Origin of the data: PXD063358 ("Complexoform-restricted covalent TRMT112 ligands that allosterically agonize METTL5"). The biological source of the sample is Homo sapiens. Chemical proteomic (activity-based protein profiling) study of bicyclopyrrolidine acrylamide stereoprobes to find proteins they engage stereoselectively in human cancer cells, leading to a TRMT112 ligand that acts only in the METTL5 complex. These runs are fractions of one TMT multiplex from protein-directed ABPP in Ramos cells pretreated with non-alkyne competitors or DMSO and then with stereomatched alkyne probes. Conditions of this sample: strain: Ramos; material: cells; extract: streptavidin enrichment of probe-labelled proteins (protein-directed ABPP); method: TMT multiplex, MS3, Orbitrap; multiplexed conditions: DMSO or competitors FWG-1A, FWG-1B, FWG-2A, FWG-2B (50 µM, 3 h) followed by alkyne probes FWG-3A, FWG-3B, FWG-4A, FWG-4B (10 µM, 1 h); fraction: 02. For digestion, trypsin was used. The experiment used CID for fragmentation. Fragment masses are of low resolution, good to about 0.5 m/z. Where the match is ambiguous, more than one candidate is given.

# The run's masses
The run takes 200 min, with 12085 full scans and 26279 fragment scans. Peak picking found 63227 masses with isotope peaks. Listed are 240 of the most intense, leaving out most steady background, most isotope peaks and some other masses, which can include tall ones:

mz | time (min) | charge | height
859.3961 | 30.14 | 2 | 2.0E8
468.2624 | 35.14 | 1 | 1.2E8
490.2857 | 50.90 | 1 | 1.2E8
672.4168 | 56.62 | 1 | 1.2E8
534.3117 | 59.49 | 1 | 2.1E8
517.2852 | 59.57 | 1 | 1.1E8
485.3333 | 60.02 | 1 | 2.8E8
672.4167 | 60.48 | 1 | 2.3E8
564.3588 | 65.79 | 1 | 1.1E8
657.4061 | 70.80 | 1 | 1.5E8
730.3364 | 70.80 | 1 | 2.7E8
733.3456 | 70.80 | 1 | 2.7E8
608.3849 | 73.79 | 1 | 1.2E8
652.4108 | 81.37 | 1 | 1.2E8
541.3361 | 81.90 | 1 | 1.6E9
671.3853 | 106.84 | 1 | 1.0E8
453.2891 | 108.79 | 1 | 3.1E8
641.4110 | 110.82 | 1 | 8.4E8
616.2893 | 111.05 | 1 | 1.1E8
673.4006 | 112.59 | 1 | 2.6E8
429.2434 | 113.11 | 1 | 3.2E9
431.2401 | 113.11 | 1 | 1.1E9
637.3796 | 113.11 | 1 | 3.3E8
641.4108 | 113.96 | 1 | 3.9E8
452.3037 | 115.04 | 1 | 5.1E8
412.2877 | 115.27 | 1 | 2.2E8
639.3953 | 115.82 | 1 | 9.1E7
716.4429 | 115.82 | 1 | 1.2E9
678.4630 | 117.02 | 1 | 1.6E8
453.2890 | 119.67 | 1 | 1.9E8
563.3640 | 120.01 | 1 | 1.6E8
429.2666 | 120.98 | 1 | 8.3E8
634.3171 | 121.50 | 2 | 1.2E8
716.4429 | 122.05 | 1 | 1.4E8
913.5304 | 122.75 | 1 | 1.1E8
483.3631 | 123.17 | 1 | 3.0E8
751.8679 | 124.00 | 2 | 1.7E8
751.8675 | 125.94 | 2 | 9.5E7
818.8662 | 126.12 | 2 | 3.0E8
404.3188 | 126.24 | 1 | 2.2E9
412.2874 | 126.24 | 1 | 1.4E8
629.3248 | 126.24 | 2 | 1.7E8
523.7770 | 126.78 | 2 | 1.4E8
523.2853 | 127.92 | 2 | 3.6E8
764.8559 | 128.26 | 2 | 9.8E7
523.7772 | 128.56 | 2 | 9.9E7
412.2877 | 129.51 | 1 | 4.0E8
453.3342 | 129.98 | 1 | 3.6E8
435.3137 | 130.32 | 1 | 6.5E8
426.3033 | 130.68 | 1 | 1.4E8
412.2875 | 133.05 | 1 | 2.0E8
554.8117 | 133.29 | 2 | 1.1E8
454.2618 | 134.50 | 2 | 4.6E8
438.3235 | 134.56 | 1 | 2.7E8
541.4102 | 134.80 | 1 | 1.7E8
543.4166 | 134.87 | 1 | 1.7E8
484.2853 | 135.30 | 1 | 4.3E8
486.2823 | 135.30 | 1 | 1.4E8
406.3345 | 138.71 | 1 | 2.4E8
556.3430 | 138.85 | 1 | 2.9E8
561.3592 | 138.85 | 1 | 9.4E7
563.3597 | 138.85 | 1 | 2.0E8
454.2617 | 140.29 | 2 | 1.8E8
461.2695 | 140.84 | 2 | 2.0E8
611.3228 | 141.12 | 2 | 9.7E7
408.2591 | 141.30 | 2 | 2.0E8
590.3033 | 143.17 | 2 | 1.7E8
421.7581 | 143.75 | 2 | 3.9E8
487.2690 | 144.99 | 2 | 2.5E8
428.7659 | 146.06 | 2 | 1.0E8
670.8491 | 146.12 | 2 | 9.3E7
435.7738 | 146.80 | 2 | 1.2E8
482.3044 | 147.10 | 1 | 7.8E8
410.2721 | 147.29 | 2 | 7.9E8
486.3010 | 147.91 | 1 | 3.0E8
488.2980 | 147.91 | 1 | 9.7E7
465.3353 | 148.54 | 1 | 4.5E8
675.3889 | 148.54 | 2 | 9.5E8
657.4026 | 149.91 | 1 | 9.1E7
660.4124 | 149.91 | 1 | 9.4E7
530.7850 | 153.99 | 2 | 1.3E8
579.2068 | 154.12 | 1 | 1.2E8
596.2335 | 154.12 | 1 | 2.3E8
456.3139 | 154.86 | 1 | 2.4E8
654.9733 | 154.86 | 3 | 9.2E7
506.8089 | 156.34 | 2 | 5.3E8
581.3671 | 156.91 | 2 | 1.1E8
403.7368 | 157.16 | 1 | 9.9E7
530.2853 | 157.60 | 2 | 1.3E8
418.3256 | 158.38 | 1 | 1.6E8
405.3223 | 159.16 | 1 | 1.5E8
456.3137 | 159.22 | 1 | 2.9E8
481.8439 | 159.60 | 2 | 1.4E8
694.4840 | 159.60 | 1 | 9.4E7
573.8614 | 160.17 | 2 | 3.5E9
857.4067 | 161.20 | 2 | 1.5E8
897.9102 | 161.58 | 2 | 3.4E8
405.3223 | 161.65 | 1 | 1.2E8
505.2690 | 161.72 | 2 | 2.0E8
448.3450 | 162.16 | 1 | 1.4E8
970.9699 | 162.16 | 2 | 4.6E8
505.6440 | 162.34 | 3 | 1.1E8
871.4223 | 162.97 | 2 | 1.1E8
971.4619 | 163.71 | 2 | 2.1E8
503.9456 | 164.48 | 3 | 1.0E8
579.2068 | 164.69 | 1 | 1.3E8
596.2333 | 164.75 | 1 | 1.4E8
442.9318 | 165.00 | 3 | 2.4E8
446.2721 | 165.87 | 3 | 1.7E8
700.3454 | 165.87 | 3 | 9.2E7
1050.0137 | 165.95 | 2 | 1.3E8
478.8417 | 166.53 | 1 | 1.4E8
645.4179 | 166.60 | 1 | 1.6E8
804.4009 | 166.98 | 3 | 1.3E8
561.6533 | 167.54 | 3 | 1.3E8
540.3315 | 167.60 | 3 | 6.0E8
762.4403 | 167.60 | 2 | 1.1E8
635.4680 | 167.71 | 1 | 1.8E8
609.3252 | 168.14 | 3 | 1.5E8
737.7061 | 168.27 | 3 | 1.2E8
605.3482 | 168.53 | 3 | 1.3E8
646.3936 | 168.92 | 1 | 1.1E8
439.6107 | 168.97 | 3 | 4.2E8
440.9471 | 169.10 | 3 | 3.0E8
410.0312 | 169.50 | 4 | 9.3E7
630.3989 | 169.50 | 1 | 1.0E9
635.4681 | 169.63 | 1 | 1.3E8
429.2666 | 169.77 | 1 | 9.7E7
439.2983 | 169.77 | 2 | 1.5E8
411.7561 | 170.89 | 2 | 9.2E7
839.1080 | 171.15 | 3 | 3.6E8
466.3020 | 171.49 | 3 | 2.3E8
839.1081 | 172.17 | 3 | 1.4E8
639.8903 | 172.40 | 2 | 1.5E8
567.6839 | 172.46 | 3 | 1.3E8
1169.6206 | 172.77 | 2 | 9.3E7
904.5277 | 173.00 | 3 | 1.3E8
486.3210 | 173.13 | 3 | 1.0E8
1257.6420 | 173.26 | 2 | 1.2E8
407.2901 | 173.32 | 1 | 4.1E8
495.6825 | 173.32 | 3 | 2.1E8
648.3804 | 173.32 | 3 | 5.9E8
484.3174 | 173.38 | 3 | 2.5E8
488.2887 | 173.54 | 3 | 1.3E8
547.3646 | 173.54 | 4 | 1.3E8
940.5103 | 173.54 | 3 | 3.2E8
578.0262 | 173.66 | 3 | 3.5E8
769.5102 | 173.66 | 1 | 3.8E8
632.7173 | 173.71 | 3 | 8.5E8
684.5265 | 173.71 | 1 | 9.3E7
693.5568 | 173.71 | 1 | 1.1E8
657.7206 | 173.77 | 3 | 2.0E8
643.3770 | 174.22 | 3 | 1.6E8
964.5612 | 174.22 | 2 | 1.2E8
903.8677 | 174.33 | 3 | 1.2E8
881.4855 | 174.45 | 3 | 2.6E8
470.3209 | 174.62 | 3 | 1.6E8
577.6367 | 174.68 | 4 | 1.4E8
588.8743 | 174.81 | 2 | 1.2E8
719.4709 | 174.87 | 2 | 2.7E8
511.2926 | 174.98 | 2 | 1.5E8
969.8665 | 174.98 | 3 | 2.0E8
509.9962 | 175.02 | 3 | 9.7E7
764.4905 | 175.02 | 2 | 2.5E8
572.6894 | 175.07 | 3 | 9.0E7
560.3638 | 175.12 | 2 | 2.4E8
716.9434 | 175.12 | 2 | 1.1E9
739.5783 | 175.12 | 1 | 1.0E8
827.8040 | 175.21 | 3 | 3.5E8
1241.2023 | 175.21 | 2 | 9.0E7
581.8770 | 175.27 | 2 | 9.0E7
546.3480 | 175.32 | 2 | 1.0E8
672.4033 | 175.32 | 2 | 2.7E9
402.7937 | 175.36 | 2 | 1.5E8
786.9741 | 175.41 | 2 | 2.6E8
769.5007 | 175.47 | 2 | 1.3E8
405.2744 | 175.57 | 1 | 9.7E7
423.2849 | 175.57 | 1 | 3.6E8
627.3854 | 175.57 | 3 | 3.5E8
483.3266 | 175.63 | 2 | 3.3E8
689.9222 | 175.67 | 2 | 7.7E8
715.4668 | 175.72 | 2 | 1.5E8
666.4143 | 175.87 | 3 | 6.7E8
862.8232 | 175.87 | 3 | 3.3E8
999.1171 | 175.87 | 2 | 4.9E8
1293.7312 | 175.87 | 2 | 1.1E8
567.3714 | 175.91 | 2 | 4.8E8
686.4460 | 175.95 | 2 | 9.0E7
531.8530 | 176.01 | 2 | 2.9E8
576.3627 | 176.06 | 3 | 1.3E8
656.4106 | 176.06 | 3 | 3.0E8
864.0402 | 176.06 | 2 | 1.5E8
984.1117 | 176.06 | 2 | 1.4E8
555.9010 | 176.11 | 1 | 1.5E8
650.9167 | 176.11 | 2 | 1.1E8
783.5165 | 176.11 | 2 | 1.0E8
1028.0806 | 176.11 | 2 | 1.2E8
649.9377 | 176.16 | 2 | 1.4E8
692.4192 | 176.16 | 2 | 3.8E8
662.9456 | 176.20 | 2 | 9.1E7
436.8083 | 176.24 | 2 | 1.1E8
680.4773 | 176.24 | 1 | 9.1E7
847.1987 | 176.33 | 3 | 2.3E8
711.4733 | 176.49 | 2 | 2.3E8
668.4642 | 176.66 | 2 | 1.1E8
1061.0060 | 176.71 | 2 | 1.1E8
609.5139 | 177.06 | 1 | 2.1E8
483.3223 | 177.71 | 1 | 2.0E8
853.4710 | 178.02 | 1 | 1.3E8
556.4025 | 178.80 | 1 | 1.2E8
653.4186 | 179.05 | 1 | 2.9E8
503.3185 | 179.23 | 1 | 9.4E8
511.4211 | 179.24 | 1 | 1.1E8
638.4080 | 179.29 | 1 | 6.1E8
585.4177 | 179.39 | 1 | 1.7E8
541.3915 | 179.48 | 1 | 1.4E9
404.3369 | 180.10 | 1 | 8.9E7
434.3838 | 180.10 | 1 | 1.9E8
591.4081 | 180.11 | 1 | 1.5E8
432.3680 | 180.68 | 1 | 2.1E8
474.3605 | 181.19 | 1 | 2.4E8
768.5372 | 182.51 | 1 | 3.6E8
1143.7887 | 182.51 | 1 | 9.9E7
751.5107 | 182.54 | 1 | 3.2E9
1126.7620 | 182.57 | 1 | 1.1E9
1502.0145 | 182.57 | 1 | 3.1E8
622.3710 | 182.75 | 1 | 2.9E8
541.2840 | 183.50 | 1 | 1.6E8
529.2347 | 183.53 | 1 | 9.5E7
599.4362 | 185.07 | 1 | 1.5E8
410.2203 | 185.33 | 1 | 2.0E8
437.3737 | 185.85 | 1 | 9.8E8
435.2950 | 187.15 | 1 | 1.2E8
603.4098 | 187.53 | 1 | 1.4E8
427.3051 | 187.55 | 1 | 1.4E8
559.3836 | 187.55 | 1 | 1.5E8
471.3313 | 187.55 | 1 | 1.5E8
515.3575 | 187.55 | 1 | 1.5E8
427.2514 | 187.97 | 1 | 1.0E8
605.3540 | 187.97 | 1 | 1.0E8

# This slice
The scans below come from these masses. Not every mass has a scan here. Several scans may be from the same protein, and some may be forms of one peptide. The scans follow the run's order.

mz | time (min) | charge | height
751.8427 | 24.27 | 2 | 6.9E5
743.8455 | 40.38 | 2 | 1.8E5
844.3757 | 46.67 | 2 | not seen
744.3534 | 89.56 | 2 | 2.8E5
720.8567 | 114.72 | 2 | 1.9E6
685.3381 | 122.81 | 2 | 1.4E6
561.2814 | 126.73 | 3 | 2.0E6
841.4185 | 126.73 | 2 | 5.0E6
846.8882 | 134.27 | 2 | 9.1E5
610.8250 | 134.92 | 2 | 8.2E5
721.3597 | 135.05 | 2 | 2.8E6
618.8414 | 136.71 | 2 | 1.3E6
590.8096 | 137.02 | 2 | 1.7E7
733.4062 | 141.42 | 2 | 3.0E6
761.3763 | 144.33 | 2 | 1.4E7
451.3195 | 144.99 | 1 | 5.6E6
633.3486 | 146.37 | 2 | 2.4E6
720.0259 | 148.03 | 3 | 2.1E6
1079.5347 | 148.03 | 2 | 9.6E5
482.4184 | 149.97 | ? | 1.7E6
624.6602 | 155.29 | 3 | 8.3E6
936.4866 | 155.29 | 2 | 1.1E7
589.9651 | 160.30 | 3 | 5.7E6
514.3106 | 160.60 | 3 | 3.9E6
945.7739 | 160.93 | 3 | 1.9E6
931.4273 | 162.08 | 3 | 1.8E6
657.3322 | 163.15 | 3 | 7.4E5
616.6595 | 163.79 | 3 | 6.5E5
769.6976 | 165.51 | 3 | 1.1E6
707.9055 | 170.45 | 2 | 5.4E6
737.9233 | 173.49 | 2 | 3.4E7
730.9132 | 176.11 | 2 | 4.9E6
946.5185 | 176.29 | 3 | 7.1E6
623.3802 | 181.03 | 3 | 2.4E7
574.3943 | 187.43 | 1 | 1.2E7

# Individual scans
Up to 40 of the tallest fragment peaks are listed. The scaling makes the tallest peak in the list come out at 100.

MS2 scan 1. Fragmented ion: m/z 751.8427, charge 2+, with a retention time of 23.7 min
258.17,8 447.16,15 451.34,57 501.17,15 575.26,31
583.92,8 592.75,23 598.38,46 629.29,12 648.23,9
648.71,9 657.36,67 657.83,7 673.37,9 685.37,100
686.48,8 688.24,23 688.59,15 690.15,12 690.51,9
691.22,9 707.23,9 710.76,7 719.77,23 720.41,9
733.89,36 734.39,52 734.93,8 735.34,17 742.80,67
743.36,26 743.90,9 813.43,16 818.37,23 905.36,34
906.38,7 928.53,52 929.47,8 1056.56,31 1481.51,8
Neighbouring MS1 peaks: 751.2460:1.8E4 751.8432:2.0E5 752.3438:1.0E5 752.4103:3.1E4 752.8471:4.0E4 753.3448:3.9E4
Fragment ions: y(1) +K(tmtpro) 451.34, y(2) +M(ox) 598.38, y(3) +S 685.37, y(4) +Q 813.43, y(5) +D 928.53, y(6) +Q 1056.56, y(7)++ +Q 592.75, y(8)++ +E 657.36, b(3) +(ac)-M(ox)EQ 447.16, b(4) +Q 575.26, b(5) +D 690.15, b(6) +Q 818.37, b(7) +S 905.36, y(7)-H2O++ 583.92, parent-H2O++ 742.80, y(3) iso1 686.48, b(7) iso1 906.38, y(5) iso1 929.47
Proposed peptide: (ac)-M(ox)EQQDQSM(ox)K(tmtpro)
Confidence: 0.99
Runners-up: none found

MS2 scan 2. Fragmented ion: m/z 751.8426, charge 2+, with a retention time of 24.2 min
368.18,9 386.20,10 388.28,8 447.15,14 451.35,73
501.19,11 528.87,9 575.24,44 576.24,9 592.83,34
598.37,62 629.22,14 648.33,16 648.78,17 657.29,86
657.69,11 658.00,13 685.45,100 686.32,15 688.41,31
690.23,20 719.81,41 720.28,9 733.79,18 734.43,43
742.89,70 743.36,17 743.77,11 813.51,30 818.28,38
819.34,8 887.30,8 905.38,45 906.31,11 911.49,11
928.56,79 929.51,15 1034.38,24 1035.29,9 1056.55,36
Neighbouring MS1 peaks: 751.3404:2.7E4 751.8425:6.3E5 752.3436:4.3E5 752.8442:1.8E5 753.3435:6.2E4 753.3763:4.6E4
Same precursor as scan 1. Recurring here: that scan's y(1), y(2), y(3), y(4), y(5), y(6), y(7)++ and y(8)++.
Fragment ions: y(1) +K(tmtpro) 451.35, y(2) +M(ox) 598.37, y(3) +S 685.45, y(4) +Q 813.51, y(5) +D 928.56, y(6) +Q 1056.55, y(6)++ 528.87, y(7)++ +Q 592.83, y(8)++ +E 657.29, b(3) +(ac)-M(ox)EQ 447.15, b(4) +Q 575.24, b(5) +D 690.23, b(6) +Q 818.28, b(7) +S 905.38, y(5)-NH3 911.49, b(7)-H2O 887.30, b(8)-H2O 1034.38, parent-H2O++ 742.89, b(4) iso1 576.24, y(3) iso1 686.32, b(6) iso1 819.34, b(7) iso1 906.31, y(5) iso1 929.51, b(8)-H2O iso1 1035.29
Proposed peptide: (ac)-M(ox)EQQDQSM(ox)K(tmtpro)
Confidence: 0.99
Runners-up: none found

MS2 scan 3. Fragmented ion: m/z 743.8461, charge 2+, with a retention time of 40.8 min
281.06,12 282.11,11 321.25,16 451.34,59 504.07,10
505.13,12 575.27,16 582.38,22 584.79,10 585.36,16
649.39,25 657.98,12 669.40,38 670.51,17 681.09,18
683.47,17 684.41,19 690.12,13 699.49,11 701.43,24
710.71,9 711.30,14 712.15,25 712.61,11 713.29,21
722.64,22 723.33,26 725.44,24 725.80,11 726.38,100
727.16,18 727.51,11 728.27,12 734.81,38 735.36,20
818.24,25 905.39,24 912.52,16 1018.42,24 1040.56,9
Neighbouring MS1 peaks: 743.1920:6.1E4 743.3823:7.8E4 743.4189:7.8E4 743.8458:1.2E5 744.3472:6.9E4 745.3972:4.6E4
Relative to scan 2, the neutral mass is about 15.99 Da lighter. Recurring here: that scan's b(4), b(5), b(6), b(7) and y(1). Moved by the same mass, divided by the ion's charge: that scan's y(2) to 582.38, y(3) to 669.40, y(5) to 912.52, y(6) to 1040.56, y(7)++ to 584.79.
Fragment ions: y(1) +K(tmtpro) 451.34, y(2) +M 582.38, y(3) +S 669.40, y(5) +DQ 912.52, y(6) +Q 1040.56, y(7)++ +Q 584.79, y(8)++ +E 649.39, b(4) 575.27, b(5) +D 690.12, b(6) +Q 818.24, b(7) +S 905.39, b(8)-H2O 1018.42, parent-H2O++ 734.81, y(3) iso1 670.51
Proposed peptide: (ac)-M(ox)EQQDQSMK(tmtpro)
Confidence: 0.99
Runners-up: none found

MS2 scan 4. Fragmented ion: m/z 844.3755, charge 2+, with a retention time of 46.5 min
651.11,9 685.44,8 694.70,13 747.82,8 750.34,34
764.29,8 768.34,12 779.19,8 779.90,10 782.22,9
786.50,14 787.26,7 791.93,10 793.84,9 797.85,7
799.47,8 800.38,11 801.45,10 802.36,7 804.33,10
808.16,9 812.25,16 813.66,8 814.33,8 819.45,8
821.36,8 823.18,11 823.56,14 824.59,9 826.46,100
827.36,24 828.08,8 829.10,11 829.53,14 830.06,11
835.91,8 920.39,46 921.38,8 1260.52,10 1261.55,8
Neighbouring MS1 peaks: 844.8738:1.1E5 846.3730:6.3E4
Fragment ions: y(10) 920.39, y(14) 1260.52, y(15)++ +Q 694.70, y(17)++ +GL 779.90, b(8) 768.34, b(8)-H2O 750.34, y(10) iso1 921.38, y(14) iso1 1261.55
Proposed peptide: (ac)-SGLQGPSVGDGC(cam)NGGGAR
Confidence: 0.90
Runners-up: none found

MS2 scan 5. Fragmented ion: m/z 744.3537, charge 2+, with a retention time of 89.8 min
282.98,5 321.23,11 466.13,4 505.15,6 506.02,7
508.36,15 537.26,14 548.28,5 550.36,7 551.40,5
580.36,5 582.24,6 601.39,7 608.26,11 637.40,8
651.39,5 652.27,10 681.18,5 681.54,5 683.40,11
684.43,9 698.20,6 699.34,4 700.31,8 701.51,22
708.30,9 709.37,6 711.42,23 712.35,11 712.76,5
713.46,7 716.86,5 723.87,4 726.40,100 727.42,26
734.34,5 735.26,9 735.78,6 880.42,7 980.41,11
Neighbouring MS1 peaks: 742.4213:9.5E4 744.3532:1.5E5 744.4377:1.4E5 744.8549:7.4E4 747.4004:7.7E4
Fragment ions: y(2) +GK(tmtpro) 508.36, y(3) +E 637.40, y(5) +EN 880.42, b(3) +(ac)-M(ox)EF 466.13, b(4) +A 537.26, b(5) +A 608.26, b(8) +ENE 980.41, y(4)-NH3 734.34, parent-H2O++ 735.26
Proposed peptide: (ac)-M(ox)EFAAENEGK(tmtpro)
Confidence: 0.99
Runners-up: none found

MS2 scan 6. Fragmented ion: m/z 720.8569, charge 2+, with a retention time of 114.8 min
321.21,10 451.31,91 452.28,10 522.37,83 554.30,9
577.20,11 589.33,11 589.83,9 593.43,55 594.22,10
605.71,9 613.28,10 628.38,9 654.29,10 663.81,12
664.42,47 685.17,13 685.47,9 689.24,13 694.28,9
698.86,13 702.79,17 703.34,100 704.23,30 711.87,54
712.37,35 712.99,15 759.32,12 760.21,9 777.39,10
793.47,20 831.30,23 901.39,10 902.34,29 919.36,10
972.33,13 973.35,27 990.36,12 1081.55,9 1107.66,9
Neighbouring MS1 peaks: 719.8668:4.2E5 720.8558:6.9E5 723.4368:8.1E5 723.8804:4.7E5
Fragment ions: y(1) +K(tmtpro) 451.31, y(2) +A 522.37, y(3) +A 593.43, y(4) +A 664.42, y(5) +E 793.47, y(7) +C(cam)Q 1081.55, y(9)++ +GS 613.28, y(10)++ +T 663.81, b(7) 777.39, b(9) +AA 919.36, b(10) +A 990.36, b(7)-H2O 759.32, b(8)-NH3 831.30, b(9)-H2O 901.39, b(9)-NH3 902.34, b(10)-H2O 972.33, b(10)-NH3 973.35, parent-H2O++ 711.87, y(1) iso1 452.28
Proposed peptide: NTGSC(cam)QEAAAK(tmtpro)
Confidence: 0.99
Runners-up: none found

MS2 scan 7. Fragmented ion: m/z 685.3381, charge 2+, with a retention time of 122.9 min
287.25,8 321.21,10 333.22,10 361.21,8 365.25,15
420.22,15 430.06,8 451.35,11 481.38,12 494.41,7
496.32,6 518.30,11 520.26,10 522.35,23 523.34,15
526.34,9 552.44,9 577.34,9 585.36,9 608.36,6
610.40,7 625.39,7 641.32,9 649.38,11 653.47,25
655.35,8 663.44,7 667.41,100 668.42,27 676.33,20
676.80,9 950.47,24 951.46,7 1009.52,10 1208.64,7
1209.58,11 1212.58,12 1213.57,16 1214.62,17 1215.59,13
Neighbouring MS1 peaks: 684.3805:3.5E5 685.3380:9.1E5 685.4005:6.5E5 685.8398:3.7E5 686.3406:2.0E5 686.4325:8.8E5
Fragment ions: y(3) +VSR 361.21, y(9) 950.47, b(1) +(tmtpro)-D 420.22, b(4) +GTA 649.38, b(7) +C(cam)AE 1009.52, parent-H2O++ 676.33, y(9) iso1 951.46
Proposed peptide: (tmtpro)-DGTAC(cam)AEVSR
Confidence: 0.90
Runners-up: none found

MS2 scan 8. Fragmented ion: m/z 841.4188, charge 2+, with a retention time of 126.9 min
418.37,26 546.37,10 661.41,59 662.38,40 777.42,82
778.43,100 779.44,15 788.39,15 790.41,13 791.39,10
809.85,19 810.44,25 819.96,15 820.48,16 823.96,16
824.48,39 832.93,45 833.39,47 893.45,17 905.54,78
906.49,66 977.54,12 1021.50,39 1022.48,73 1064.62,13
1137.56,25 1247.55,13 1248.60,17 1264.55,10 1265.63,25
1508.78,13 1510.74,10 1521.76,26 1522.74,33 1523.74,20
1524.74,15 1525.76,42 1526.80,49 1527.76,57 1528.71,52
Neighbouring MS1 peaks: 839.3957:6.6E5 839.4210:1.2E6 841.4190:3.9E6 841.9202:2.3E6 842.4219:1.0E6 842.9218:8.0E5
Fragment ions: y(7) 777.42, y(9) +ED 1021.50, y(11) +QD 1264.55, b(1) +(tmtpro)-L 418.37, b(2) +Q 546.37, b(3) +D 661.41, b(4) +E 790.41, b(5) +D 905.54, y(11)-NH3 1247.55, parent-NH3++ 833.39
Proposed peptide: (tmtpro)-LQDEDASSTQQR
Confidence: 0.90
Runners-up: none found

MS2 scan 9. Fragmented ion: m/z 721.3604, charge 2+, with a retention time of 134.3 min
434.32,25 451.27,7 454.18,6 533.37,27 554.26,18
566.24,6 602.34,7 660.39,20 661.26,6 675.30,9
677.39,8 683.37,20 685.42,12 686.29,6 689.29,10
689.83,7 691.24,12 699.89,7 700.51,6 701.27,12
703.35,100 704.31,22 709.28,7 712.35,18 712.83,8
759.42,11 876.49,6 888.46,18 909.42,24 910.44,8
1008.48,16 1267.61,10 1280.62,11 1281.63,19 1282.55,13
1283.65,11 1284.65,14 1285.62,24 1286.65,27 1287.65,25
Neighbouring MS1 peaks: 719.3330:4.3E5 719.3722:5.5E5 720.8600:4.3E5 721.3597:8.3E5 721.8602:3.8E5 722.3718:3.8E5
Fragment ions: y(4) 554.26, y(5) +E 683.37, y(7) +PE 909.42, y(8) +V 1008.48, b(1) +(tmtpro)-E 434.32, b(2) +V 533.37, b(4) +PE 759.42, b(5) +E 888.46, b(8) +YSE 1267.61, a(3) 602.34, parent-H2O++ 712.35, y(7) iso1 910.44
Proposed peptide: (tmtpro)-EVPEEYSER
Confidence: 0.99
Runners-up: none found

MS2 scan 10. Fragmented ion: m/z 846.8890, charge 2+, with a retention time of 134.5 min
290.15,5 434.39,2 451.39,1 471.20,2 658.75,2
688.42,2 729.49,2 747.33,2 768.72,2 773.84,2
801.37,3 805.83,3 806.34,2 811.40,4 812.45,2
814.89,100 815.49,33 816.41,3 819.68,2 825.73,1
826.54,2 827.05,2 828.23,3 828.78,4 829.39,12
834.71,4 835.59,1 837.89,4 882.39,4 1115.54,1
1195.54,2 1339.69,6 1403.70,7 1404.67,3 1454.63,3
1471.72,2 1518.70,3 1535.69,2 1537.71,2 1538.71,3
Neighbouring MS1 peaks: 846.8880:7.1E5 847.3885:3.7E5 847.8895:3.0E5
Fragment ions: y(2) +DR 290.15, y(8) 882.39, b(1) +(tmtpro)-E 434.39, b(4) +M(ox)TE 811.40, b(10) 1403.70, b(11) +D 1518.70, parent-H2O++ 837.89, b(4) iso1 812.45, b(10) iso1 1404.67
Proposed peptide: (tmtpro)-EM(ox)TEGYGSLDDR
Confidence: 0.90
Runners-up: none found

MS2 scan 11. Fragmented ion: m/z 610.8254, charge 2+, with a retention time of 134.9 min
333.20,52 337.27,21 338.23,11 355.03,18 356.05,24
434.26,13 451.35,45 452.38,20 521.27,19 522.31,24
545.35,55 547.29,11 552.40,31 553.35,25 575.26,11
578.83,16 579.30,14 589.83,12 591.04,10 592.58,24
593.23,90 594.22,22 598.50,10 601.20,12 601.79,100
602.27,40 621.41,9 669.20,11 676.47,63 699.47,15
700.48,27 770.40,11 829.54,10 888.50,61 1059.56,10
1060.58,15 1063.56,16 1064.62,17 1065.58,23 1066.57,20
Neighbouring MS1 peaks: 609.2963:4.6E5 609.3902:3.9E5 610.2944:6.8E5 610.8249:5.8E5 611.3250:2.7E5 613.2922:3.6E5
Fragment ions: y(3) +ASR 333.20, y(5) +PD 545.35, b(1) +(tmtpro)-E 434.26, b(2) +L 547.29, b(3) +E 676.47, b(5) +PD 888.50, y(7)-NH3 770.40, parent-H2O++ 601.79
Proposed peptide: (tmtpro)-ELEPDASR
Confidence: 0.85
Runners-up: none found

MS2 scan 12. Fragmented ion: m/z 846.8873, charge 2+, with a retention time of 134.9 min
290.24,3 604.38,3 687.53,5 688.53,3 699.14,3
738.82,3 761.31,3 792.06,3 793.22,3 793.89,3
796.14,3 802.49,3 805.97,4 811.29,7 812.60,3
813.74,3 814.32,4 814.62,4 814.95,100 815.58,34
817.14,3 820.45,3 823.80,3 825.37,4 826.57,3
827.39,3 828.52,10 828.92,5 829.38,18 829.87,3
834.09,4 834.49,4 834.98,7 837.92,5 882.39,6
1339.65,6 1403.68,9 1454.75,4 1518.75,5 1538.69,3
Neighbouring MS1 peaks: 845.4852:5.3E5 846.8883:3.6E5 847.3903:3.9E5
Same precursor as scan 10 and at about the same time. Recurring here: scan 10's b(4), b(10), b(11), y(2) and y(8).
Fragment ions: y(2) +DR 290.24, y(7) 825.37, y(8) +G 882.39, b(4) 811.29, b(10) 1403.68, b(11) +D 1518.75, b(4)-H2O 793.22, parent-H2O++ 837.92
Proposed peptide: (tmtpro)-EM(ox)TEGYGSLDDR
Confidence: 0.90
Runners-up: none found

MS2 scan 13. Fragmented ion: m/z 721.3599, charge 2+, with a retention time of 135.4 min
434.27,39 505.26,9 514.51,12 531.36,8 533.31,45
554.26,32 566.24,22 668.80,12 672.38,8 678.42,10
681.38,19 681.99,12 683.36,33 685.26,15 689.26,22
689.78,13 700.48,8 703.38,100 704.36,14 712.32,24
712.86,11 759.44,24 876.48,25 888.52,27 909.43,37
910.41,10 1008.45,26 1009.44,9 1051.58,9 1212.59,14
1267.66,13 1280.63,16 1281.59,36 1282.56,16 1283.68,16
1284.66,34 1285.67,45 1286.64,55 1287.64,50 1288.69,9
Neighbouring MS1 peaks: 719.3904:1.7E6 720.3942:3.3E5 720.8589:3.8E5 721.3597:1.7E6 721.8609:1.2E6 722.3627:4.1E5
The same precursor as scan 9. Recurring here: scan 9's b(2), b(4), b(5), b(8), y(4), y(5), y(7) and y(8).
Fragment ions: y(4) 554.26, y(5) +E 683.36, y(7) +PE 909.43, y(8) +V 1008.45, b(1) +(tmtpro)-E 434.27, b(2) +V 533.31, b(4) +PE 759.44, b(5) +E 888.52, b(6) +Y 1051.58, b(8) +SE 1267.66, parent-H2O++ 712.32, y(7) iso1 910.41, y(8) iso1 1009.44
Proposed peptide: (tmtpro)-EVPEEYSER
Confidence: 0.99
Runners-up: none found

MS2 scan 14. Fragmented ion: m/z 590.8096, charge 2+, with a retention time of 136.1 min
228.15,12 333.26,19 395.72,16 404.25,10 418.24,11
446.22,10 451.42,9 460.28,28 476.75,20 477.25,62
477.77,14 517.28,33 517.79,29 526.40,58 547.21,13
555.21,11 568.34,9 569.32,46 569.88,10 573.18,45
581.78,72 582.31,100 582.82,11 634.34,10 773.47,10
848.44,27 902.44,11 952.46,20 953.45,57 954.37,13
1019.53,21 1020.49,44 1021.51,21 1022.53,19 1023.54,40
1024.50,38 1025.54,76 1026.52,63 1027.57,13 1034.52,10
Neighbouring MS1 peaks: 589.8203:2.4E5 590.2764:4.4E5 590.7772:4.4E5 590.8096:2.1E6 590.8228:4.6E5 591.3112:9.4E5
Fragment ions: y(3) +SAR 333.26, y(6) +GED 634.34, b(1) +(tmtpro)-L 418.24, b(2) +E 547.21, b(5) +GED 848.44, y(2)-H2O 228.15, parent-H2O++ 581.78
Proposed peptide: (tmtpro)-LEGEDSAR
Confidence: 0.85
Runners-up: none found

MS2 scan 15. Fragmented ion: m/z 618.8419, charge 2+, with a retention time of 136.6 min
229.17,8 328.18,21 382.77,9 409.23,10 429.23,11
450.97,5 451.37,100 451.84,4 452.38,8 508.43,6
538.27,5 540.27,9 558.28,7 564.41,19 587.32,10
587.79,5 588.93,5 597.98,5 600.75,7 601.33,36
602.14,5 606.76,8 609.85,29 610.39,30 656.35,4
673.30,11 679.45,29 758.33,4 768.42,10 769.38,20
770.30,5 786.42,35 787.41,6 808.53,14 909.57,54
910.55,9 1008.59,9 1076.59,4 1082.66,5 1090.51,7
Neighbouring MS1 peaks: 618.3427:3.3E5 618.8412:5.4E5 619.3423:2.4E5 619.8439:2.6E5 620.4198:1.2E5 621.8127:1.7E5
Fragment ions: y(1) +K(tmtpro) 451.37, y(2) +I 564.41, y(3) +D 679.45, y(4) +E 808.53, y(5) +T 909.57, y(6) +V 1008.59, b(2) +NN 229.17, b(3) +V 328.18, b(4) +T 429.23, b(5) +E 558.28, b(6) +D 673.30, b(7) +I 786.42, b(5)-H2O 540.27, b(6)-NH3 656.35, b(7)-H2O 768.42, b(7)-NH3 769.38, a(7) 758.33, parent-H2O++ 609.85, b(7)-NH3 iso1 770.30, b(7) iso1 787.41, y(5) iso1 910.55
Proposed peptide: NNVTEDIK(tmtpro)
Confidence: 0.99
Runners-up: none found

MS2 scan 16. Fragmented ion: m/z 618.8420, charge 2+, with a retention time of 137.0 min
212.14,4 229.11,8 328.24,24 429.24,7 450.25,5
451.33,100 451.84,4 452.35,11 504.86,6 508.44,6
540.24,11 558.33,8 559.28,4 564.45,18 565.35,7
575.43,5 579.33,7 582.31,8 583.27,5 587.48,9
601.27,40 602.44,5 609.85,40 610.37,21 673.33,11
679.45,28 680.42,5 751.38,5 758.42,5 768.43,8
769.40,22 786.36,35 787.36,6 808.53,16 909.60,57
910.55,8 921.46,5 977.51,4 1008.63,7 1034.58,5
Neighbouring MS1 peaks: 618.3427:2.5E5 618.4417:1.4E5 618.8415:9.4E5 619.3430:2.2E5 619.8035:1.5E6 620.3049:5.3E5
The same precursor as scan 15 and at about the same time. The peaks in common include scan 15's b(6), b(7), y(1), y(2), y(3), y(4), y(5) and y(6).
Fragment ions: y(1) +K(tmtpro) 451.33, y(2) +I 564.45, y(3) +D 679.45, y(4) +E 808.53, y(5) +T 909.60, y(6) +V 1008.63, y(6)++ 504.86, b(2) +NN 229.11, b(3) +V 328.24, b(4) +T 429.24, b(5) +E 558.33, b(6) +D 673.33, b(7) +I 786.36, b(2)-NH3 212.14, b(5)-H2O 540.24, b(7)-H2O 768.43, b(7)-NH3 769.40, a(7) 758.42, parent-H2O++ 609.85, y(2) iso1 565.35, y(3) iso1 680.42, b(7) iso1 787.36, y(5) iso1 910.55
Proposed peptide: NNVTEDIK(tmtpro)
Confidence: 0.99
Runners-up: none found

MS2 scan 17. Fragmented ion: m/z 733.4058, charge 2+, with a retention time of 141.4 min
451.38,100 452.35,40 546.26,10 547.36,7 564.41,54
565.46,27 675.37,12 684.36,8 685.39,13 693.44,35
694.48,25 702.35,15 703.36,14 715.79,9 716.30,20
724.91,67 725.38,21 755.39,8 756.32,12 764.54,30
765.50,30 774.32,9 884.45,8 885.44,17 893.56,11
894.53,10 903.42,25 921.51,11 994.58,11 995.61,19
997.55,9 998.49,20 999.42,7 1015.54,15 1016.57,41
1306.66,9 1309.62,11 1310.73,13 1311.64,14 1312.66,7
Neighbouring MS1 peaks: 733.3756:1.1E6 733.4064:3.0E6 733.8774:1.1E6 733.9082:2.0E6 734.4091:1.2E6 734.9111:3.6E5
Fragment ions: y(1) +K(tmtpro) 451.38, y(2) +L 564.41, y(3) +E 693.44, y(4) +A 764.54, y(5) +E 893.56, y(6) +T 994.58, b(7) 702.35, b(10) +AEL 1015.54, b(7)-H2O 684.36, b(8)-H2O 755.39, b(9)-H2O 884.45, b(10)-H2O 997.55, y(1) iso1 452.35
Proposed peptide: VETAATEAELK(tmtpro)
Confidence: 0.99
Runners-up: none found

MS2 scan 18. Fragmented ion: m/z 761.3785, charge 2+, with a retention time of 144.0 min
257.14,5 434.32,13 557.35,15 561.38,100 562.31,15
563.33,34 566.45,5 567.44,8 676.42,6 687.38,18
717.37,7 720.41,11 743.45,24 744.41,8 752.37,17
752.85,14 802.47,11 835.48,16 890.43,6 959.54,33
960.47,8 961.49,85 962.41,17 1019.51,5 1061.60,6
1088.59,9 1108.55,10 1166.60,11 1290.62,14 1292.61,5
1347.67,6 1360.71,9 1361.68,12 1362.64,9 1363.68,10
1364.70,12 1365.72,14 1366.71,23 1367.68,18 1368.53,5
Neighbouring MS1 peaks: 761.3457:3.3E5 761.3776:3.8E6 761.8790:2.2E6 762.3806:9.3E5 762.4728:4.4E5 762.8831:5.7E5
Fragment ions: y(5) 561.38, y(6) +D 676.42, y(9) +PGE 959.54, y(10) +E 1088.59, b(1) +(tmtpro)-E 434.32, b(2) +E 563.33, b(4) +PG 717.37, b(6) +ED 961.49, b(7) +F 1108.55, b(10) +PAA 1347.67, parent-H2O++ 752.37, y(5) iso1 562.31, y(9) iso1 960.47, b(6) iso1 962.41
Proposed peptide: (tmtpro)-EEPGEDFPAAR
Confidence: 0.99
Runners-up: none found

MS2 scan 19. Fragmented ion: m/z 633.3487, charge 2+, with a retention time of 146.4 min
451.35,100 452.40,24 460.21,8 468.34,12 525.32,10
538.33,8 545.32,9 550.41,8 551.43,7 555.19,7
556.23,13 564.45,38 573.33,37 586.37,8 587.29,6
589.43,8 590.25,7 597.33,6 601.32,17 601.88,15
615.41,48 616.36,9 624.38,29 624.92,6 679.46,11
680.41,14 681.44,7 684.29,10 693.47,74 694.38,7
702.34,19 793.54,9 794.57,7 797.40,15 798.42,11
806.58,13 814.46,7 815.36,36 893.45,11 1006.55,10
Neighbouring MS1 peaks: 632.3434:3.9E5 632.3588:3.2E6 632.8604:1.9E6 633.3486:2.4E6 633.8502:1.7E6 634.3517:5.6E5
Fragment ions: y(1) +K(tmtpro) 451.35, y(2) +L 564.45, y(3) +E 693.47, y(4) +I 806.58, y(6)++ +DQ 525.32, b(4) 460.21, b(5) +I 573.33, b(6) +E 702.34, b(7) +L 815.36, b(5)-H2O 555.19, b(5)-NH3 556.23, b(6)-H2O 684.29, b(7)-H2O 797.40, a(5) 545.32, parent-H2O++ 624.38, y(1) iso1 452.40, y(3) iso1 694.38
Proposed peptide: SEDQIELK(tmtpro)
Confidence: 0.99
Runners-up: none found

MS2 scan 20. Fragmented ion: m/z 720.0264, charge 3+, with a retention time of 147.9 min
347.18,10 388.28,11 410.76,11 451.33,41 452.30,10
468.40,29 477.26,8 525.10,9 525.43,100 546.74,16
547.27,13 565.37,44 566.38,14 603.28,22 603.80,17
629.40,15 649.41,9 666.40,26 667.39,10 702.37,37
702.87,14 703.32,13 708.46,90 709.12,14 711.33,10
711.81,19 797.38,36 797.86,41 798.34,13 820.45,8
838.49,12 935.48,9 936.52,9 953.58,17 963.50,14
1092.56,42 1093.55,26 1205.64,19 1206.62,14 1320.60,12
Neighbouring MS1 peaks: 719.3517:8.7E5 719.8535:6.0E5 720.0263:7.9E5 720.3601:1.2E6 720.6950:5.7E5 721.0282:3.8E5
Fragment ions: y(1) +K(tmtpro) 451.33, y(2) +N 565.37, y(3) +T 666.40, y(5) +GD 838.49, y(6) +D 953.58, y(6)++ 477.26, b(6) 963.50, b(7) +E 1092.56, b(7)++ 546.74, b(8) +I 1205.64, b(8)++ 603.28, b(9) +D 1320.60, b(12)++ +GDT 797.86, y(3)-NH3 649.41, y(5)-H2O 820.45, y(6)-NH3 936.52, y(10)-H2O++ 711.33, y(6)-H2O or a(6) 935.48, y(1) iso1 452.30, y(2) iso1 566.38, y(3) iso1 667.39, b(7) iso1 1093.55, b(8) iso1 1206.62
Proposed peptide: (tmtpro)-LGDEDEEIDGDTNK(tmtpro)
Confidence: 0.99
Runners-up: none found

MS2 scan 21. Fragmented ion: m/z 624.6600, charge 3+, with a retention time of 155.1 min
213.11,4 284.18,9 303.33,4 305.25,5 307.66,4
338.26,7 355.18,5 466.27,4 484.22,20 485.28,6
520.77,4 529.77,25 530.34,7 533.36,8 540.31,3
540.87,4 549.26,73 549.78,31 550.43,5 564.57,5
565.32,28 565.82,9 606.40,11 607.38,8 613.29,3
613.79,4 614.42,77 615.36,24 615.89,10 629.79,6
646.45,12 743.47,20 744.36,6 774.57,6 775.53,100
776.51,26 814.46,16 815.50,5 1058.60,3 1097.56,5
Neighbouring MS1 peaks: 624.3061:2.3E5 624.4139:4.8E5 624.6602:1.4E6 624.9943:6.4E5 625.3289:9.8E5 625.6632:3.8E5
Fragment ions: y(2) +QR 303.33, y(5) +PDV 614.42, y(5)++ 307.66, y(6) +E 743.47, y(7) +A 814.46, y(10) +PDA 1097.56, y(10)++ 549.26, y(11)++ +E 613.79, b(2) +(tmtpro)-DI 533.36, b(3) +L 646.45, b(4) +E 775.53, b(7) +PDA 1058.60, b(7)++ 529.77, b(8)++ +A 565.32, b(9)++ +E 629.79, y(10)-H2O++ 540.31, b(7)-H2O++ 520.77, y(5) iso1 615.36, y(6) iso1 744.36, b(4) iso1 776.51, y(7) iso1 815.50
Proposed peptide: (tmtpro)-DILEPDAAEPDVQR
Confidence: 0.99
Runners-up: none found

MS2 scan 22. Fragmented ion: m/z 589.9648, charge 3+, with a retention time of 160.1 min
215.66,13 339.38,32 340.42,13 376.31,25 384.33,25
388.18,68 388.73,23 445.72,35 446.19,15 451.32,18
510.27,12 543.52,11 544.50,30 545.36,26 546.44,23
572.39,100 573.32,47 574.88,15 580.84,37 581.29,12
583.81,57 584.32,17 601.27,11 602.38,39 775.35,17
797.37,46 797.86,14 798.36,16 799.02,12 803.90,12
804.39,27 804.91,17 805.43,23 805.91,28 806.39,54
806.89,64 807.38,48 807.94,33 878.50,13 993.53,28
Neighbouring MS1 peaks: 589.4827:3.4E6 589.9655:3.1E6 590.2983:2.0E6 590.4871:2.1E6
Fragment ions: y(3)++ +VRR 215.66, y(6) +SEE 775.35, y(6)++ 388.18, y(7)++ +D 445.72, y(8)++ +E 510.27, y(9)++ +F 583.81, b(1) +(tmtpro)-A 376.31, b(3) +PE 602.38, b(5) +FE 878.50, b(6) +D 993.53, b(11)++ 797.37, y(9)-H2O++ 574.88
Proposed peptide: (tmtpro)-APEFEDSEEVRR
Confidence: 0.99
Runners-up: none found

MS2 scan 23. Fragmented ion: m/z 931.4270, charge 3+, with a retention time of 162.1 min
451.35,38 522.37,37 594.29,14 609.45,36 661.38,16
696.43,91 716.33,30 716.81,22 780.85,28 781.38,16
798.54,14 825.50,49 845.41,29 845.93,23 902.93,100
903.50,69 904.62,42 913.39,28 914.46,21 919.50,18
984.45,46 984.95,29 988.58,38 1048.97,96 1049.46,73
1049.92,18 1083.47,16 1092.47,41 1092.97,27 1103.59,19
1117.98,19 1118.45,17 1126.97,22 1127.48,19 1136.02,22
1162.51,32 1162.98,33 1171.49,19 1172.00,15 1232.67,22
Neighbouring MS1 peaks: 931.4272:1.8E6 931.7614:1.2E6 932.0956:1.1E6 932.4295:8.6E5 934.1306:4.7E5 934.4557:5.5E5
Fragment ions: y(1) +K(tmtpro) 451.35, y(2) +A 522.37, y(3) +S 609.45, y(4) +S 696.43, y(5) +E 825.50, y(6) +Y 988.58, y(7) +D 1103.59, y(8) +E 1232.67, b(4) 661.38, b(5) +H 798.54, b(8)++ +EME 594.29, b(10)++ +ED 716.33, b(11)++ +E 780.85, b(12)++ +E 845.41, b(13)++ +D 902.93, b(14)++ +Y 984.45, b(15)++ +E 1048.97, b(16)++ +S 1092.47, b(17)++ +S 1136.02, b(18)++ +A 1171.49, b(16)-H2O++ 1083.47, b(17)-H2O++ 1126.97, b(18)-H2O++ 1162.51
Proposed peptide: (tmtpro)-GLGEHEMEEDEEDYESSAK(tmtpro)
Confidence: 0.99
Runners-up: none found

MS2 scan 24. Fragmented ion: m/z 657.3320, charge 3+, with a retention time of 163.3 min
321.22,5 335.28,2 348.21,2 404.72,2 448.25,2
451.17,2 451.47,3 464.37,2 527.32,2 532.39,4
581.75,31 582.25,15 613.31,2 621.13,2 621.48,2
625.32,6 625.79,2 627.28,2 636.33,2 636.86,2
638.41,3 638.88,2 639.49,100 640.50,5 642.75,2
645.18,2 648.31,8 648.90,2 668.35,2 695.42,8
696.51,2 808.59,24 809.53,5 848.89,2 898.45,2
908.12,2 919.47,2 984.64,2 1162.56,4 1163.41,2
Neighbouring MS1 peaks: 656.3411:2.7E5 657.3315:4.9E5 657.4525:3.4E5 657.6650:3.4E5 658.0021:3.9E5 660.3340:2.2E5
Fragment ions: y(9) 1162.56, y(9)++ 581.75, y(10)++ +L 638.41, b(2) +(tmtpro)-QV 532.39, b(3) +Y 695.42, b(4) +L 808.59, b(11)++ 848.89, b(12)++ +V 898.45, b(3) iso1 696.51, b(4) iso1 809.53, y(9) iso1 1163.41
Proposed peptide: (tmtpro)-QVYLPM(ox)SYC(cam)YAVR
Confidence: 0.90
Runners-up: none found

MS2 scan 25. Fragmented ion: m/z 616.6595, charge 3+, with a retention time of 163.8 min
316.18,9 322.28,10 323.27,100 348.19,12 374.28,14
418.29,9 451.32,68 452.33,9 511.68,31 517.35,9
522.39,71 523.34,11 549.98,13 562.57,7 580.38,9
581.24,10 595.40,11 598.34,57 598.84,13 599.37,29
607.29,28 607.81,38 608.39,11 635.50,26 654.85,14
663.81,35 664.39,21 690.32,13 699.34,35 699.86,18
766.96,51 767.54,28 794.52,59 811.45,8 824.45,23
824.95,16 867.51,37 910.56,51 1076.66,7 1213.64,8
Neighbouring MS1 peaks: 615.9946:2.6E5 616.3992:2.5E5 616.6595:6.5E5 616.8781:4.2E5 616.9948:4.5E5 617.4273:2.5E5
Fragment ions: y(1) +K(tmtpro) 451.32, y(2) +A 522.39, y(3) +L 635.50, y(7)+++ 374.28, y(11)++ 766.96, y(11)+++ 511.68, y(12)++ +D 824.45, y(12)+++ 549.98, b(3) +SLD 316.18, b(11) 1213.64, b(11)++ 607.29, b(12)++ +L 663.81, b(13)++ +A 699.34, b(6)-H2O 581.24, b(11)-H2O++ 598.34, b(12)-H2O++ 654.85, b(13)-H2O++ 690.32, y(1) iso1 452.33, y(2) iso1 523.34
Proposed peptide: SLDPADERDDVLAK(tmtpro)
Confidence: 0.90
Runners-up: none found

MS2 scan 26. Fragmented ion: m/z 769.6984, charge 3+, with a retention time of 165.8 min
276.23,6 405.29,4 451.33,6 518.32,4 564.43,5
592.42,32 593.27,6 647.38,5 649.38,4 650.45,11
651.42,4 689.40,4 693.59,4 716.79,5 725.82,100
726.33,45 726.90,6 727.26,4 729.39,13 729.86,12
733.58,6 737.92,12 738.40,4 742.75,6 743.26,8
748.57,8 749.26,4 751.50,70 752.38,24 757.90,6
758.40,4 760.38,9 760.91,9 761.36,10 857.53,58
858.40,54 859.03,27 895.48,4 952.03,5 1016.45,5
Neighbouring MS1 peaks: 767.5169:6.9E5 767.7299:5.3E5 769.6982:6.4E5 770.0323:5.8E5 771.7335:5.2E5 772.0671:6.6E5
Fragment ions: y(2) +TR 276.23, y(3) +E 405.29, y(4) +L 518.32, y(5) +E 647.38, y(12)++ 725.82, y(13)++ +A 761.36, b(5) 592.42, b(6) +P 689.40, b(8) +PA 857.53, b(16)++ 895.48, b(17)++ +L 952.03, b(18)++ +E 1016.45, a(5) 564.43, b(5) iso1 593.27
Proposed peptide: VHLLEPPAPGM(ox)EDEEELETR
Confidence: 0.90
Runners-up: none found

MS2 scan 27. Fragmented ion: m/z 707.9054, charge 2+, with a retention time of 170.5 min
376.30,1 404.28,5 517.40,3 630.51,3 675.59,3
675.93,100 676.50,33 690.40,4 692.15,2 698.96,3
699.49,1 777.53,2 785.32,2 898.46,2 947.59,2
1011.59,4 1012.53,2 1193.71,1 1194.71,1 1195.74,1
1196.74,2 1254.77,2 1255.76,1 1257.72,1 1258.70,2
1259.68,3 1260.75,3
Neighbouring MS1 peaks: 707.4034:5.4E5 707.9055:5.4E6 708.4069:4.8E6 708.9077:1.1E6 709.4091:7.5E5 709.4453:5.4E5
Fragment ions: y(7) 898.46, y(8) +L 1011.59, b(1) +(tmtpro)-V 404.28, b(2) +L 517.40, b(3) +I 630.51, b(4) +F 777.53, a(1) 376.30, parent-H2O++ 698.96, y(8) iso1 1012.53
Proposed peptide: (tmtpro)-VLIFSQM(ox)TR
Confidence: 0.90
Runners-up: none found

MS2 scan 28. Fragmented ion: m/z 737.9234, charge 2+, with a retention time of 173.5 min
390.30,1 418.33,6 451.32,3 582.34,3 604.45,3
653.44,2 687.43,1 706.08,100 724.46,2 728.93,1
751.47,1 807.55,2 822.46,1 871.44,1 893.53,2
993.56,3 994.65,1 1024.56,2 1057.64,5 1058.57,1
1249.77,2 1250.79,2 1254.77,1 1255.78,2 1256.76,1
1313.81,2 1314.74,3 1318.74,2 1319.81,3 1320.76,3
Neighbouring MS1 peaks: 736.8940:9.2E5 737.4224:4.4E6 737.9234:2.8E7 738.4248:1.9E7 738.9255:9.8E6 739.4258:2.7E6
Fragment ions: y(1) +K(tmtpro) 451.32, y(2) +M 582.34, y(3) +A 653.44, y(4) +A 724.46, y(6) +WM(ox) 1057.64, b(1) +(tmtpro)-L 418.33, b(2) +W 604.45, b(3) +M(ox) 751.47, b(4) +A 822.46, b(5) +A 893.53, b(6) +M 1024.56, a(1) 390.30, y(6) iso1 1058.57
Proposed peptide: (tmtpro)-LWM(ox)AAMK(tmtpro)
Confidence: 0.99
Runners-up: none found

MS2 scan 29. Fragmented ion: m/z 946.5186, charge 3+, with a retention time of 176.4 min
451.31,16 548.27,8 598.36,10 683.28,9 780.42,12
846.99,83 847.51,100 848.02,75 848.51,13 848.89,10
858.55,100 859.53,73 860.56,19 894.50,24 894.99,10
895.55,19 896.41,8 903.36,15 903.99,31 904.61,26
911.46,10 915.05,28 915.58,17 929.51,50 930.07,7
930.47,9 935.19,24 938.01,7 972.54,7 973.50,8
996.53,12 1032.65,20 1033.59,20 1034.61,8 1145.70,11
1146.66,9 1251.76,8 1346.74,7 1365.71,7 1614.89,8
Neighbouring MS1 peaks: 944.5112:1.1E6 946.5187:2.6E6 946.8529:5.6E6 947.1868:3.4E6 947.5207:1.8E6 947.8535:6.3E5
Fragment ions: y(1) +K(tmtpro) 451.31, y(2) +F 598.36, y(4) +PY 858.55, y(6) +SS 1032.65, y(7) +L 1145.70, y(14)++ 972.54, b(4) 780.42, b(5) +N 894.50, b(8) +PM(ox)I 1251.76, b(9)++ +L 683.28, b(12)++ +TNI 846.99, b(13)++ +L 903.99, y(13)-H2O++ 915.05, b(6)-H2O 973.50, b(9)-H2O 1346.74, b(14)-H2O++ 938.01, b(13)-H2O++ or b(13)-NH3++ 894.99, y(7) iso1 1146.66
Proposed peptide: (tmtpro)-TM(ox)NLNPM(ox)ILTNILSSPYFK(tmtpro)
Confidence: 0.90
Runners-up: none found

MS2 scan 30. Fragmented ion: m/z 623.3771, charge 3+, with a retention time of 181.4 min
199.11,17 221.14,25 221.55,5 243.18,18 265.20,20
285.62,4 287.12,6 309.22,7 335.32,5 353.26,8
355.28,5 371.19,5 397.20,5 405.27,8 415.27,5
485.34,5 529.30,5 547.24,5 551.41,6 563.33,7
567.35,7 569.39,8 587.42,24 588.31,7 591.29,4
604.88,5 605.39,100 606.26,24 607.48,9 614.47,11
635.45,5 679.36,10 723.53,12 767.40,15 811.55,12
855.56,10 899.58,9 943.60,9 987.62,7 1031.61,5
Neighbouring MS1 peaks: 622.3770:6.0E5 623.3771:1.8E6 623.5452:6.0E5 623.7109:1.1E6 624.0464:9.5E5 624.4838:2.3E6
Fragment ions: none
Proposed peptide: no confident match

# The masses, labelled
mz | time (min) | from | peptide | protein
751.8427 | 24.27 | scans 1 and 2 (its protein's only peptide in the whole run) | (ac)-M(ox)EQQDQSM(ox)K(tmtpro) | SLC2A5 (rests on one peptide)
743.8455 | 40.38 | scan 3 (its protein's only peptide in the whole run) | (ac)-M(ox)EQQDQSMK(tmtpro) | SLC2A5 (rests on one peptide)
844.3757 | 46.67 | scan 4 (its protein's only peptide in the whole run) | (ac)-SGLQGPSVGDGC(cam)NGGGAR | PIDD1 (rests on one peptide)
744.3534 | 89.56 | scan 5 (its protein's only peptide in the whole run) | (ac)-M(ox)EFAAENEGK(tmtpro) | ZNHIT6 (rests on one peptide)
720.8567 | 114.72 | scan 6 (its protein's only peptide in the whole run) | NTGSC(cam)QEAAAK(tmtpro) | SPTLC2 (rests on one peptide)
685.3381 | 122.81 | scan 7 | (tmtpro)-DGTAC(cam)AEVSR | LSS
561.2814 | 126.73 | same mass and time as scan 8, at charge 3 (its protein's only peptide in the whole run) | (tmtpro)-LQDEDASSTQQR | R3HDM1 (rests on one peptide)
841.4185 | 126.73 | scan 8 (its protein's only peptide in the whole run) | (tmtpro)-LQDEDASSTQQR | R3HDM1 (rests on one peptide)
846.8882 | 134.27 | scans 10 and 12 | (tmtpro)-EM(ox)TEGYGSLDDR | TIMELESS
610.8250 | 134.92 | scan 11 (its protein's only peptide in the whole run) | (tmtpro)-ELEPDASR | DOT1L (rests on one peptide)
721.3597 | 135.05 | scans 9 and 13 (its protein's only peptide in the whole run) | (tmtpro)-EVPEEYSER | GRK6 (rests on one peptide)
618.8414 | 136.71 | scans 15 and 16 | NNVTEDIK(tmtpro) | SYNE2
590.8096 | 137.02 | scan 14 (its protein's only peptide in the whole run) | (tmtpro)-LEGEDSAR | PCK2 (rests on one peptide)
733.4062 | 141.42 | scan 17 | VETAATEAELK(tmtpro) | SYNE2
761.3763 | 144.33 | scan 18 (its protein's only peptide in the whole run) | (tmtpro)-EEPGEDFPAAR | TFRC (rests on one peptide)
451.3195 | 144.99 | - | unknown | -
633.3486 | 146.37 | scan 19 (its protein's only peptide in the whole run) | SEDQIELK(tmtpro) | RPRD2 (rests on one peptide)
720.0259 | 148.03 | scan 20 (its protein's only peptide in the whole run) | (tmtpro)-LGDEDEEIDGDTNK(tmtpro) | POLA1 (rests on one peptide)
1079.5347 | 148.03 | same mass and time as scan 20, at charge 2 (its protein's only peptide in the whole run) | (tmtpro)-LGDEDEEIDGDTNK(tmtpro) | POLA1 (rests on one peptide)
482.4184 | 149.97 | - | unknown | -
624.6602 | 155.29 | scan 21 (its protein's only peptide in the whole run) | (tmtpro)-DILEPDAAEPDVQR | GSDMD (rests on one peptide)
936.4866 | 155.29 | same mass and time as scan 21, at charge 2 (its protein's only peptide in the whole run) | (tmtpro)-DILEPDAAEPDVQR | GSDMD (rests on one peptide)
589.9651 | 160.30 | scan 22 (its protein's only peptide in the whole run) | (tmtpro)-APEFEDSEEVRR | TWNK (rests on one peptide)
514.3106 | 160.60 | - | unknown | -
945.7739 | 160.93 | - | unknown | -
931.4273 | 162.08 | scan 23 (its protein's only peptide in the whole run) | (tmtpro)-GLGEHEMEEDEEDYESSAK(tmtpro) | LNPEP (rests on one peptide)
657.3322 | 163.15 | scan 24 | (tmtpro)-QVYLPM(ox)SYC(cam)YAVR | LSS
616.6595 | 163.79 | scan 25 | SLDPADERDDVLAK(tmtpro) | GATAD2B
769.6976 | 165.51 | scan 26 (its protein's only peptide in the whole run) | VHLLEPPAPGM(ox)EDEEELETR | HPS6 (rests on one peptide)
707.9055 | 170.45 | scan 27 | (tmtpro)-VLIFSQM(ox)TR | SMARCA5 (or a close relative)
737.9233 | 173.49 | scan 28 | (tmtpro)-LWM(ox)AAMK(tmtpro) | GSTO1
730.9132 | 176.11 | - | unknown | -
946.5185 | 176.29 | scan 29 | (tmtpro)-TM(ox)NLNPM(ox)ILTNILSSPYFK(tmtpro) | PRPF38B
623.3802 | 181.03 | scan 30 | unknown | -
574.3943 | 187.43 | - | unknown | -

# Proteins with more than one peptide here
- Scans 7 and 24: 2 peptides of Lanosterol synthase (LSS, P48449). These scans cover residues 235-247 and 605-614 of its 732 residues.
- Scans 15, 16 and 17: 2 peptides of Nesprin-2 (SYNE2, Q8WXH0). These scans cover residues 905-912 and 2861-2871 of its 6885 residues.